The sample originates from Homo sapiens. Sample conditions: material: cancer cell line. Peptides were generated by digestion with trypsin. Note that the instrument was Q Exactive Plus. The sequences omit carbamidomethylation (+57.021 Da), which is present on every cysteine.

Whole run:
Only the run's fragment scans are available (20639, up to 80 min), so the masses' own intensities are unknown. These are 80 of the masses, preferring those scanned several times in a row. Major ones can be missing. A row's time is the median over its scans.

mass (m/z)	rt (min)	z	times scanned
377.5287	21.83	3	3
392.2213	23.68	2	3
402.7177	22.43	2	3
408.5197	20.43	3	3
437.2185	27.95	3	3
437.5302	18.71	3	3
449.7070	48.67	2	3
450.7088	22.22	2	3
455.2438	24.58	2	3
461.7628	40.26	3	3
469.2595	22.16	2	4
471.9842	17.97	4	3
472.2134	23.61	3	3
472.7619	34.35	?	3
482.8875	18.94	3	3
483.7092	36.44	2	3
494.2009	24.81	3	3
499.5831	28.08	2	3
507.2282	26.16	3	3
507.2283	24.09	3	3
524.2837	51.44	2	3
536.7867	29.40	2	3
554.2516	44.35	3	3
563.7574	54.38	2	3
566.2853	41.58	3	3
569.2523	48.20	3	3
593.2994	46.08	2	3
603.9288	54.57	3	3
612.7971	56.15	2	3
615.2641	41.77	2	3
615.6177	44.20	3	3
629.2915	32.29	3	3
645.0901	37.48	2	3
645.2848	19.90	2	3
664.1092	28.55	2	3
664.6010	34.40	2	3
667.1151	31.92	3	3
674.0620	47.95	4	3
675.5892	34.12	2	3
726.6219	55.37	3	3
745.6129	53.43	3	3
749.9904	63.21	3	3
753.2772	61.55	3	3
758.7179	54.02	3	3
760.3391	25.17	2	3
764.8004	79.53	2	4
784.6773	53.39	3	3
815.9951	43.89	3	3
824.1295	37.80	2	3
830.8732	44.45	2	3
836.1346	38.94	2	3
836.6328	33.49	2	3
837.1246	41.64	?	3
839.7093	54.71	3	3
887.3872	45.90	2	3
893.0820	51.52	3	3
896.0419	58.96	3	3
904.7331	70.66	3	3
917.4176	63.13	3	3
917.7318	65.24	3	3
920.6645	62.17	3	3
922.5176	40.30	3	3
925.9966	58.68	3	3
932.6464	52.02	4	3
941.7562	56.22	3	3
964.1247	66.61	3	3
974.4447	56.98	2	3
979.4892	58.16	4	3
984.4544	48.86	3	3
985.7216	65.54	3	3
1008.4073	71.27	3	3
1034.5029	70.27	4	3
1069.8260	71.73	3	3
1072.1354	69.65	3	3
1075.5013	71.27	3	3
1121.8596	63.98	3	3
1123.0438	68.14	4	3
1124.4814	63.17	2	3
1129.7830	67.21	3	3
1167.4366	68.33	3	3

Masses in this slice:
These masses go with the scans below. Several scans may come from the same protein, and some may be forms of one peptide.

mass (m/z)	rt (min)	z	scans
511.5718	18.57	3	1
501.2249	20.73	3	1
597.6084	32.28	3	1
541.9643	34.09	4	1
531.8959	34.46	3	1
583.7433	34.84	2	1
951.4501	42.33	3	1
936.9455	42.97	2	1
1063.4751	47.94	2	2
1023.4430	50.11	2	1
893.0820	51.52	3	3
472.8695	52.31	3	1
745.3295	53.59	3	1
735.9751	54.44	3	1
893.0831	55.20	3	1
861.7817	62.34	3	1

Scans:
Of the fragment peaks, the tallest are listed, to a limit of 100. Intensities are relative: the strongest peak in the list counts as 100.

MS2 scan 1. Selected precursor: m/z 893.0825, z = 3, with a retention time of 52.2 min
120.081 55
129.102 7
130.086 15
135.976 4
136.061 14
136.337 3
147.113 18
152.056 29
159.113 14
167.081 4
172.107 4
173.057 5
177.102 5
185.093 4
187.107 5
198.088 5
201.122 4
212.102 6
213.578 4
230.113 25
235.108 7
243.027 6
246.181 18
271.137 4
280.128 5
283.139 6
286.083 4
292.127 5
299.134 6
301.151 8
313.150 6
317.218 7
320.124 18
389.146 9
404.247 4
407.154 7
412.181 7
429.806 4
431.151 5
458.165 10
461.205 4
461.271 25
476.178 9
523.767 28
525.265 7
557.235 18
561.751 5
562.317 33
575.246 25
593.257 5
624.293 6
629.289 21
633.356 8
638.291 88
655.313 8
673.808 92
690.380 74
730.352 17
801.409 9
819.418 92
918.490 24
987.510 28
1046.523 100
Peptide matches: {"N(+0.98)GFS(+79.97)SVQATQLQTTQSVEGATGSAVK": "high, 90%"}
Ions assigned: y9+ = 819.418 | y8+ = 690.380 | Imm-F = 120.081 | y6+ = 562.317 | y11-H2O+ = 987.510 | y5+ = 461.271 | int. TQ = 230.113 | b6-H3PO4+ = 575.246 | y10+ = 918.490 | b3+ = 320.124 | y2+ = 246.181 | y1+ = 147.113 | y1-NH3+ = 130.086 | y3++ = 159.113 | y9-H2O+ = 801.409 | b5-H3PO4+ = 476.178 | b4-H3PO4+ = 389.146 | int. QAT = 301.151 | y7+ = 633.356 | y1-H2O+ = 129.102 | y3+ = 317.218 | int. QAT-H2O = 283.139 | int. TQ-H2O = 212.102 | b2+ = 173.057 | int. SV = 187.107 | a3+ = 292.127 | y4+ = 404.247

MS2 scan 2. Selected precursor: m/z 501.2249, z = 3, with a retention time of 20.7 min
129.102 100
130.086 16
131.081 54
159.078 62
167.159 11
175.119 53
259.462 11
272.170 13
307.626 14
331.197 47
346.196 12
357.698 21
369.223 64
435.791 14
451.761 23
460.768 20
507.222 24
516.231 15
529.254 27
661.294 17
Peptide matches: {"KLHS(+79.97)PSDQCPPR": "moderate, 75%", "KLHSPS(+79.97)DQCPPR": "very low, 15%"}
The peaks do not settle the modification site.
Ions assigned for the leading candidate: y3+ = 369.223 | y1+ = 175.119 | y4+ = 529.254 | y2+ = 272.170

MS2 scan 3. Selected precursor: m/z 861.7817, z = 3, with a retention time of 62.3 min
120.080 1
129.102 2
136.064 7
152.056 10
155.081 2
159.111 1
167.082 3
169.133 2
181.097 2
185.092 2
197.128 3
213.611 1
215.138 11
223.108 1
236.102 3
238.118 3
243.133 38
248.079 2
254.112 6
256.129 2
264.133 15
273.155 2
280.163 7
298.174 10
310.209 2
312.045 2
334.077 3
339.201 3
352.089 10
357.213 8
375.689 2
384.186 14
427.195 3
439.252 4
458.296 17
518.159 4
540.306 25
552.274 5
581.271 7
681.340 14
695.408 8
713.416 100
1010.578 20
Peptide matches: {"IEIPVTPTGQSVPSS(+79.97)PSIPGTPTLK": "moderate, 80%", "IEIPVTPTGQSVPS(+79.97)SPSIPGTPTLK": "very low, 5%"}
The peaks do not settle the modification site.
Ions assigned for the leading candidate: y7+ = 713.416 | b2+ = 243.133 | y11-H3PO4++ = 540.306 | y10+ = 1010.578 | y4+ = 458.296 | int. PTGQ = 384.186 | y13++ = 681.340 | a2+ = 215.138 | int. PSS(+79.97) = 352.089 | int. PVT = 298.174 | y7-H2O+ = 695.408 | y7++ = 357.213 | int. PVT-H2O = 280.163 | int. EIPV = 439.252 | int. PS-H2O = 167.082 | int. PSS(+79.97)-H2O = 334.077 | int. PV = 197.128 | int. PTG-H2O = 238.118 | int. PS = 185.092 | int. PV-CO = 169.133 | int. IPV = 310.209 | int. PG = 155.081 | y1-H2O+ = 129.102 | int. PTG = 256.129

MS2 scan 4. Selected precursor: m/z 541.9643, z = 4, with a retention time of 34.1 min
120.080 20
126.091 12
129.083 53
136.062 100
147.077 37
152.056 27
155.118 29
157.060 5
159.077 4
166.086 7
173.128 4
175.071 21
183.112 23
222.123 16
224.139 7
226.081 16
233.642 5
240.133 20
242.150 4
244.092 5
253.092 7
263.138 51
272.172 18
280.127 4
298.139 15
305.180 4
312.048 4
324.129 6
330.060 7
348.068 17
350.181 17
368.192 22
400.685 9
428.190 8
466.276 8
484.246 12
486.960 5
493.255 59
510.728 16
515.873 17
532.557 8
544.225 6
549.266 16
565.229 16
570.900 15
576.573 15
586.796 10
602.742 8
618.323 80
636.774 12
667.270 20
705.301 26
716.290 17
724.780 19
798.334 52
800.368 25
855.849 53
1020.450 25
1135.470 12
Peptide matches: {"SSS(+79.97)LDGEHHDGYHRDEPF": "low, 55%", "SS(+79.97)SLDGEHHDGYHRDEPF": "very low, 25%", "S(+79.97)SSLDGEHHDGYHRDEPF": "very low, 15%"}
The peaks do not settle the modification site.
Ions assigned for the leading candidate: y14++ = 855.849 | y13++ = 798.334 | y2+ = 263.138 | a2+ = 147.077 | y11++ = 705.301 | y8+ = 1020.450 | y6+ = 800.368 | b2+ = 175.071 | Imm-F = 120.080 | y8++ = 510.728 | y14+++ = 570.900 | y9+ = 1135.470 | y10++ = 636.774 | y6++ = 400.685 | y13+++ = 532.557 | y1+ = 166.086 | int. GEH = 324.129 | b2-H2O+ = 157.060 | b3-H3PO4+ = 244.092

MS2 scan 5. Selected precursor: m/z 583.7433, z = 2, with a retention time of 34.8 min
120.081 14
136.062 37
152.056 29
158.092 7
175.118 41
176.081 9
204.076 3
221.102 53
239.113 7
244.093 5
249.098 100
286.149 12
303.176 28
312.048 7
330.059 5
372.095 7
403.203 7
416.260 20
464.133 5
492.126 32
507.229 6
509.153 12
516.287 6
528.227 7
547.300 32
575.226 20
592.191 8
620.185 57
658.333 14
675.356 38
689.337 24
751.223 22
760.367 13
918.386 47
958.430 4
Peptide matches: {"(-17.03)-QHY(+79.97)QMIQR": "very high, 99%"}
Ions assigned: b2+ = 249.098 | b4+ = 620.185 | a2+ = 221.102 | y6+ = 918.386 | y1+ = 175.118 | y5+ = 675.356 | b3+ = 492.126 | y4+ = 547.300 | y2+ = 303.176 | b5+ = 751.223 | y3+ = 416.260 | parent-NH3++ = 575.226 | y5-NH3+ = 658.333 | int. HY(+79.97)Q = 509.153 | y2-NH3+ = 286.149 | a4+ = 592.191 | y7++ = 528.227 | y1-NH3+ = 158.092 | int. Y(+79.97)Q = 372.095 | a3+ = 464.133

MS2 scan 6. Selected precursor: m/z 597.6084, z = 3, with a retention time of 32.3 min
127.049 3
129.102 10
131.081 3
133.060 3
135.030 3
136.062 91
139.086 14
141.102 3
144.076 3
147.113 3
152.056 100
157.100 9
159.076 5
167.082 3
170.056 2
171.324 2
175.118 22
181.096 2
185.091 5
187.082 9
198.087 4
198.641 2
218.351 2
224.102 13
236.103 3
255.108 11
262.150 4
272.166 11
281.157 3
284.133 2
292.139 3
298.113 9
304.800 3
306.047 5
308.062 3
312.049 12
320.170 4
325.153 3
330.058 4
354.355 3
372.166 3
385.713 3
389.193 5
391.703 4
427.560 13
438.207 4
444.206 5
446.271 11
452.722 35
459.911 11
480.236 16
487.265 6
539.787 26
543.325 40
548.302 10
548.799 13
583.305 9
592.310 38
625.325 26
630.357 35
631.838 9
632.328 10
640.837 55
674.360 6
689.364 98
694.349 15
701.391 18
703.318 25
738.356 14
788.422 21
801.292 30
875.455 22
Peptide matches: {"RYS(+79.97)SSGTPSSASPALSR": "very low, 30%", "RYSSSGT(+79.97)PSSASPALSR": "very low, 30%", "RYSSS(+79.97)GTPSSASPALSR": "very low, 15%", "RYSS(+79.97)SGTPSSASPALSR": "very low, 15%"}
The peaks do not settle the modification site.
Ions assigned for the leading candidate: y5+ = 543.325 | y6+ = 630.357 | b7-H2O+ = 801.292 | y1+ = 175.118 | y9+ = 875.455 | y8+ = 788.422 | y7+ = 701.391 | y4+ = 446.271 | y5++ = 272.166 | b3-H3PO4+ = 389.193 | b2+ = 320.170 | y2+ = 262.150 | y8-H2O++ = 385.713

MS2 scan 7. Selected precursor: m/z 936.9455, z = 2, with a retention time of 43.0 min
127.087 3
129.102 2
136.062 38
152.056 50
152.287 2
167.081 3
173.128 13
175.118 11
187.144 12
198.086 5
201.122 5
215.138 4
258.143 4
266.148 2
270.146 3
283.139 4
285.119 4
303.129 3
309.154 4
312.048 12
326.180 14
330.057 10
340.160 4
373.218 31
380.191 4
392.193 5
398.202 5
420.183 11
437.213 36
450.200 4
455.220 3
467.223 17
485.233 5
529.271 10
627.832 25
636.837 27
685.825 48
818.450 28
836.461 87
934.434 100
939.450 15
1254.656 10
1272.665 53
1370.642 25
Peptide matches: {"SLGSASPGPGQPPLSS(+79.97)PTR": "moderate, 80%", "SLGSASPGPGQPPLS(+79.97)SPTR": "very low, 10%"}
The peaks do not settle the modification site.
Ions assigned for the leading candidate: y8+ = 934.434 | y8-H3PO4+ = 836.461 | y13-H3PO4+ = 1272.665 | y13++ = 685.825 | int. PGPGQ = 437.213 | y3+ = 373.218 | y13-H3PO4++ = 636.837 | y13+ = 1370.642 | b11+ = 939.450 | a2+ = 173.128 | y1+ = 175.118 | y5-H3PO4+ = 529.271 | b6-H2O+ = 485.233 | b5-H2O+ = 398.202 | b2+ = 201.122 | int. PGQ = 283.139 | b3+ = 258.143 | int. PGQP = 380.191 | int. PGPG = 309.154 | int. GPGQ = 340.160 | int. GSAS = 303.129

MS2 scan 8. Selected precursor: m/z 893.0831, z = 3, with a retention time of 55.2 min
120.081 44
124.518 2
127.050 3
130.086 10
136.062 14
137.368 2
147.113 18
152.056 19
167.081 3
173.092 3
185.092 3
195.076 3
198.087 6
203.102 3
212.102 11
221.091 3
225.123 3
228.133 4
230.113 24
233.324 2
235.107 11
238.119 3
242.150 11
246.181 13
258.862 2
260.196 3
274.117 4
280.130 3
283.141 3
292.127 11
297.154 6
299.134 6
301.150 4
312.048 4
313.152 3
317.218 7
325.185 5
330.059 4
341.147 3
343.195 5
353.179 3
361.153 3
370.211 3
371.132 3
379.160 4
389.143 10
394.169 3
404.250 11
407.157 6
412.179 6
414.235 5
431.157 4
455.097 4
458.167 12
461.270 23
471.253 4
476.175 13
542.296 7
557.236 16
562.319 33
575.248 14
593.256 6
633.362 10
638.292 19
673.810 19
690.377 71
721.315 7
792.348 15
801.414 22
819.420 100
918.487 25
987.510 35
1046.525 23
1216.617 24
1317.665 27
The same precursor as scan 1, but 3 min later. Shared peaks include that scan's y3+, y4+, y5+, y6+, y7+, y8+, y9+ and y10+.
Peptide matches: {"N(+0.98)GFS(+79.97)SVQATQLQTTQSVEGATGSAVK": "high, 85%"}
Ions assigned: y9+ = 819.420 | y8+ = 690.377 | Imm-F = 120.081 | y11-H2O+ = 987.510 | y6+ = 562.319 | y14-H2O+ = 1317.665 | y10+ = 918.487 | int. TQ = 230.113 | y13-H2O+ = 1216.617 | y5+ = 461.270 | y9-H2O+ = 801.414 | y1+ = 147.113 | b6-H3PO4+ = 575.248 | b5-H3PO4+ = 476.175 | y2+ = 246.181 | y4+ = 404.250 | int. QL = 242.150 | int. TQ-H2O = 212.102 | a3+ = 292.127 | b4-H3PO4+ = 389.143 | y1-NH3+ = 130.086 | y7+ = 633.362 | y3+ = 317.218 | int. TQL-H2O = 325.185 | int. TQL = 343.195 | int. ATQL = 414.235 | int. VQ = 228.133 | int. TQLQ = 471.253 | int. QAT = 301.150 | int. TT-H2O = 185.092 | int. QLQ = 370.211 | int. TT = 203.102 | int. QAT-H2O = 283.141 | int. AT = 173.092

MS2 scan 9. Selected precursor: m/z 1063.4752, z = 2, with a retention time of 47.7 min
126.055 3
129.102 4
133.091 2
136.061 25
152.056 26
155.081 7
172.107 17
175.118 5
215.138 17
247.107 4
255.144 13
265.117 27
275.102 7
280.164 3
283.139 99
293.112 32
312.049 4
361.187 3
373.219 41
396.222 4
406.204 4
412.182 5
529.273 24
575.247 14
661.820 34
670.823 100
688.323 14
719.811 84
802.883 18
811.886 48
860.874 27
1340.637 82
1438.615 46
Peptide matches: {"EYIPGQPPLSQSSDSS(+79.97)PTR": "moderate, 80%", "EYIPGQPPLSQSSDS(+79.97)SPTR": "very low, 5%"}
The peaks do not settle the modification site.
Ions assigned for the leading candidate: y13-H3PO4++ = 670.823 | int. PGQ = 283.139 | y13++ = 719.811 | y13-H3PO4+ = 1340.637 | y16-H3PO4++ = 811.886 | y13+ = 1438.615 | y3+ = 373.219 | b2+ = 293.112 | a2+ = 265.117 | y16++ = 860.874 | y5-H3PO4+ = 529.273 | b6+ = 688.323 | b2-H2O+ = 275.102 | int. PG = 155.081 | y1+ = 175.118 | int. IPGQ = 396.222

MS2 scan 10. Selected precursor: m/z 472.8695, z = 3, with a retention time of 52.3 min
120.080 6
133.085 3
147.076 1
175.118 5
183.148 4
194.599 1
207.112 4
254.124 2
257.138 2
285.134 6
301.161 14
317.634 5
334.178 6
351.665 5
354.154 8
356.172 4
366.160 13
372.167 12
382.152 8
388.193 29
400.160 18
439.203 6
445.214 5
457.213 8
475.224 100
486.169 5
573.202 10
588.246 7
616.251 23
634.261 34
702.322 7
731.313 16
Peptide matches: {"SFHFDPLSSGS(+79.97)R": "high, 90%", "SFHFDPLSS(+79.97)GSR": "very low, 5%"}
The peaks do not settle the modification site.
Ions assigned for the leading candidate: y5-H3PO4+ = 475.224 | b5+ = 634.261 | y4-H3PO4+ = 388.193 | b5-H2O+ = 616.251 | int. HFD = 400.160 | b6+ = 731.313 | y3-H3PO4+ = 301.161 | b6++ = 366.160 | b3+ = 372.167 | y5+ = 573.202 | b8-H2O++ = 457.213 | b3-H2O+ = 354.154 | int. FH = 285.134 | Imm-F = 120.080 | y4+ = 486.169 | b5++ = 317.634 | y1+ = 175.118 | a2+ = 207.112 | int. FH-CO = 257.138 | y4-H3PO4++ = 194.599

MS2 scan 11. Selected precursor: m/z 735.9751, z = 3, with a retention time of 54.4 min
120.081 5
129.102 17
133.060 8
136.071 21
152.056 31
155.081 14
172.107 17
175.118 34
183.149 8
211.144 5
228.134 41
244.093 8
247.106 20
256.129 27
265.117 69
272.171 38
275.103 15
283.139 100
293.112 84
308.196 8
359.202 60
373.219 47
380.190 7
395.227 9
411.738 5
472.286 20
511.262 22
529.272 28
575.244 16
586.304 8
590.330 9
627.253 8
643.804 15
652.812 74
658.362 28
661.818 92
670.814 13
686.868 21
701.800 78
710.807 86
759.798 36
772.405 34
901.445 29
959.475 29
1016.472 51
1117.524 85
Peptide matches: {"EYIPGQPPLSQS(+79.97)SDSS(+79.97)PTR": "low, 45%", "EYIPGQPPLSQS(+79.97)SDS(+79.97)SPTR": "very low, 15%", "EYIPGQPPLSQSS(+79.97)DSS(+79.97)PTR": "very low, 15%", "EYIPGQPPLS(+79.97)QSSDSS(+79.97)PTR": "very low, 10%"}
The peaks do not settle the modification site.
Ions assigned for the leading candidate: int. PGQ = 283.139 | y13-H3PO4++ = 710.807 | b2+ = 293.112 | a2+ = 265.117 | y3+ = 373.219 | y13++ = 759.798 | y1+ = 175.118 | y5-H3PO4+ = 529.272 | b2-H2O+ = 275.103 | int. PGQPPL = 590.330 | int. PPLS = 395.227 | int. PPL = 308.196 | y5+ = 627.253 | int. PGQP = 380.190

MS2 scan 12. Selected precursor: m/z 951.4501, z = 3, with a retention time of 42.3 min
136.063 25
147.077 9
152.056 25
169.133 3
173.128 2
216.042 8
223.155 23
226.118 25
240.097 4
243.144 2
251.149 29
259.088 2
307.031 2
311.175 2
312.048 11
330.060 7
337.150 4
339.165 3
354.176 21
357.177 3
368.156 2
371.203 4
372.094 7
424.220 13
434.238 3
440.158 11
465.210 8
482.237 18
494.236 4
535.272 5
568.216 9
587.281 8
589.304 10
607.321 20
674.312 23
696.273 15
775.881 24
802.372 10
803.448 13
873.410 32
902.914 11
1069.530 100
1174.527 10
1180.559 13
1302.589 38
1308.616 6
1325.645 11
Peptide matches: {"HIPTSAPVY(+79.97)QQPQQQPVAQSYGGYK": "very high, 99%"}
Ions assigned: y10+ = 1069.530 | b11+ = 1302.589 | y8+ = 873.410 | b2+ = 251.149 | int. QP = 226.118 | y14++ = 775.881 | a2+ = 223.155 | y6+ = 674.312 | int. QQP = 354.176 | b6+ = 607.321 | int. QQPQ = 482.237 | int. PVY(+79.97)QQ = 696.273 | b8+ = 803.448 | y4+ = 424.220 | y11-NH3+ = 1180.559 | y12+ = 1325.645 | int. PVY(+79.97) = 440.158 | y7+ = 802.372 | b6-H2O+ = 589.304 | b10+ = 1174.527 | int. PVY(+79.97)Q = 568.216 | y2-NH3++ = 147.077 | y5+ = 587.281 | Imm-Y(ph) = 216.042 | int. Y(+79.97)Q = 372.094 | y12-NH3+ = 1308.616 | y10++ = 535.272 | int. PTSA = 357.177

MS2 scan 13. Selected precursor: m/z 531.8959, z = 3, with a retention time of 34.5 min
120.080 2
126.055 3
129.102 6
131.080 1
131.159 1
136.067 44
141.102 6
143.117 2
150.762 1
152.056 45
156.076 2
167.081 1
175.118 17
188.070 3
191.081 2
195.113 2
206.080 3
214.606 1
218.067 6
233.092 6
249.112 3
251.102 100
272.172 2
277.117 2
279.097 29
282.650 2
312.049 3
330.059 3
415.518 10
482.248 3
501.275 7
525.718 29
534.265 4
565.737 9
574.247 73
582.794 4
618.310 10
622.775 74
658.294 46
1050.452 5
Peptide matches: {"DYAPPPRDY(+79.97)TYR": "moderate, 70%", "DYAPPPRDYTY(+79.97)R": "very low, 15%"}
The peaks do not settle the modification site.
Ions assigned for the leading candidate: a2+ = 251.102 | y9++ = 622.775 | y8++ = 574.247 | y10++ = 658.294 | b2+ = 279.097 | y7++ = 525.718 | y1+ = 175.118 | y9+++ = 415.518 | y8-NH3++ = 565.737 | int. PP = 195.113

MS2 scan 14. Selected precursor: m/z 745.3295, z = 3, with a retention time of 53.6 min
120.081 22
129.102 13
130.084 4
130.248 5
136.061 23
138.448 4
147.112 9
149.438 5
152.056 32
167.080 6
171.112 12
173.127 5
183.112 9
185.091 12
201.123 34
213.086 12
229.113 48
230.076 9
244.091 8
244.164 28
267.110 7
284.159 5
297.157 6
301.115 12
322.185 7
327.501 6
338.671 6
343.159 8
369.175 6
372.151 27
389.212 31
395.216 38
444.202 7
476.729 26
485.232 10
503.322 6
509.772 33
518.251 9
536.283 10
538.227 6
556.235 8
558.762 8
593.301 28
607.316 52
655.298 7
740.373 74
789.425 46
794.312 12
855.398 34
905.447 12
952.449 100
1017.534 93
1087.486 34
Peptide matches: {"IGGDAATTVNNST(+79.97)PDFGFGGQK": "low, 55%", "IGGDAATTVNNS(+79.97)TPDFGFGGQK": "very low, 20%", "IGGDAATT(+79.97)VNNSTPDFGFGGQK": "very low, 15%", "IGGDAAT(+79.97)TVNNSTPDFGFGGQK": "very low, 10%"}
The peaks do not settle the modification site.
Ions assigned for the leading candidate: y9+ = 952.449 | y7+ = 740.373 | y8+ = 855.398 | y4+ = 389.212 | y6+ = 593.301 | y9++ = 476.729 | Imm-F = 120.081 | y1-H2O+ = 129.102 | b2+ = 171.112 | int. GGDA = 301.115 | b6+ = 485.232 | y5+ = 536.283 | y1+ = 147.112 | int. GGD = 230.076 | y10-H3PO4++ = 518.251 | int. GDA = 244.091 | b4+ = 343.159 | y6++ = 297.157

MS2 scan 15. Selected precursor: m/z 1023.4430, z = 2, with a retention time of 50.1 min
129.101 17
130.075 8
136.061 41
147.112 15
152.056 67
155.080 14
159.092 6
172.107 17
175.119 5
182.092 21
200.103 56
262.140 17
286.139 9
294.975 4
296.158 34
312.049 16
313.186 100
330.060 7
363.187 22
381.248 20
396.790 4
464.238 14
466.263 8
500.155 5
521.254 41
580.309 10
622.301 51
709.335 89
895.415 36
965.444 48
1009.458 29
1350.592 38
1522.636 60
Peptide matches: {"QALLGDSGS(+79.97)QNWSTGTTDK": "moderate, 65%", "QALLGDS(+79.97)GSQNWSTGTTDK": "very low, 30%"}
The peaks do not settle the modification site.
Ions assigned for the leading candidate: b3+ = 313.186 | y7+ = 709.335 | y15-H3PO4+ = 1522.636 | b2+ = 200.103 | y6+ = 622.301 | y5+ = 521.254 | y13-H3PO4+ = 1350.592 | y8+ = 895.415 | b3-NH3+ = 296.158 | y9+ = 1009.458 | y3+ = 363.187 | b2-H2O+ = 182.092 | a2+ = 172.107 | y2+ = 262.140 | y1-H2O+ = 129.101 | y1+ = 147.112 | y4+ = 464.238 | b6-H2O+ = 580.309 | int. LGD = 286.139 | b5-NH3+ = 466.263 | Imm-W = 159.092

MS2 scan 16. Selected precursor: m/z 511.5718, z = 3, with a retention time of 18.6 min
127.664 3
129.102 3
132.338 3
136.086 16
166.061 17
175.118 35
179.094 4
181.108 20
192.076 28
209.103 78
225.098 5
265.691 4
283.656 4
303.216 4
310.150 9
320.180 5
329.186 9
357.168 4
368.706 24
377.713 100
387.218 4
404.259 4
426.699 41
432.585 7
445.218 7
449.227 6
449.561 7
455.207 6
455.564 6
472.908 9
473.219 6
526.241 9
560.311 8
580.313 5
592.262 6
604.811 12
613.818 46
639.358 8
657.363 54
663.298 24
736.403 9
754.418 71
Peptide matches: {"AHTFSHPPS(+79.97)STKR": "low, 50%", "AHTFSHPPSS(+79.97)TKR": "low, 45%"}
The peaks do not settle the modification site.
Ions assigned for the leading candidate: y7-H3PO4++ = 377.713 | b2+ = 209.103 | y7-H3PO4+ = 754.418 | y6-H3PO4+ = 657.363 | y11-H3PO4++ = 613.818 | y7++ = 426.699 | y1+ = 175.118 | b6-H2O+ = 663.298 | a2+ = 181.108 | y6-H3PO4++ = 329.186 | b5-H2O+ = 526.241 | b3+ = 310.150 | y5-H3PO4+ = 560.311 | int. SH = 225.098 | y3+ = 404.259 | y2+ = 303.216

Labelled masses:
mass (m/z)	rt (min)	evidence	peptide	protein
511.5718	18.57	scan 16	AHTFSHPPS(+79.97)STKR (site uncertain)	TBC1D4
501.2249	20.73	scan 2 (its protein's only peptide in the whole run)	KLHS(+79.97)PSDQCPPR (site uncertain)	ZNF408 (rests on one peptide)
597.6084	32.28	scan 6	RYS(+79.97)SSGTPSSASPALSR (site uncertain)	NFATC4
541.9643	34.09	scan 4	SSS(+79.97)LDGEHHDGYHRDEPF (site uncertain)	WDR33
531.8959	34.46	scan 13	DYAPPPRDY(+79.97)TYR (site uncertain)	RBMX (or a close relative)
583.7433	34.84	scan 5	(-17.03)-QHY(+79.97)QMIQR	DGKZ (or a close relative)
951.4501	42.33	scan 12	HIPTSAPVY(+79.97)QQPQQQPVAQSYGGYK	LASP1
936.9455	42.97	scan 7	SLGSASPGPGQPPLSS(+79.97)PTR (site uncertain)	ZDHHC5
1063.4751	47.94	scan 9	EYIPGQPPLSQSSDSS(+79.97)PTR (site uncertain)	EPRS1
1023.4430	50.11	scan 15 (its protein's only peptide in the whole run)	QALLGDSGS(+79.97)QNWSTGTTDK (site uncertain)	STX6 (rests on one peptide)
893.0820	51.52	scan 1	N(+0.98)GFS(+79.97)SVQATQLQTTQSVEGATGSAVK	UBAP2L
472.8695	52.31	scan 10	SFHFDPLSSGS(+79.97)R (site uncertain)	ZDHHC5
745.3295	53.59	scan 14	IGGDAATTVNNST(+79.97)PDFGFGGQK (site uncertain)	KHSRP
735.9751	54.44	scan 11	EYIPGQPPLSQS(+79.97)SDSS(+79.97)PTR (only a guess)	EPRS1, if the peptide is right
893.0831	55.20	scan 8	N(+0.98)GFS(+79.97)SVQATQLQTTQSVEGATGSAVK	UBAP2L
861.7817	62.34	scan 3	IEIPVTPTGQSVPSS(+79.97)PSIPGTPTLK (site uncertain)	PCIF1

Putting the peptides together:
- Scans 7 and 10: 2 peptides of Palmitoyltransferase ZDHHC5 (ZDHHC5, Q9C0B5). These scans cover residues 415-426 and 679-697 of its 715 residues.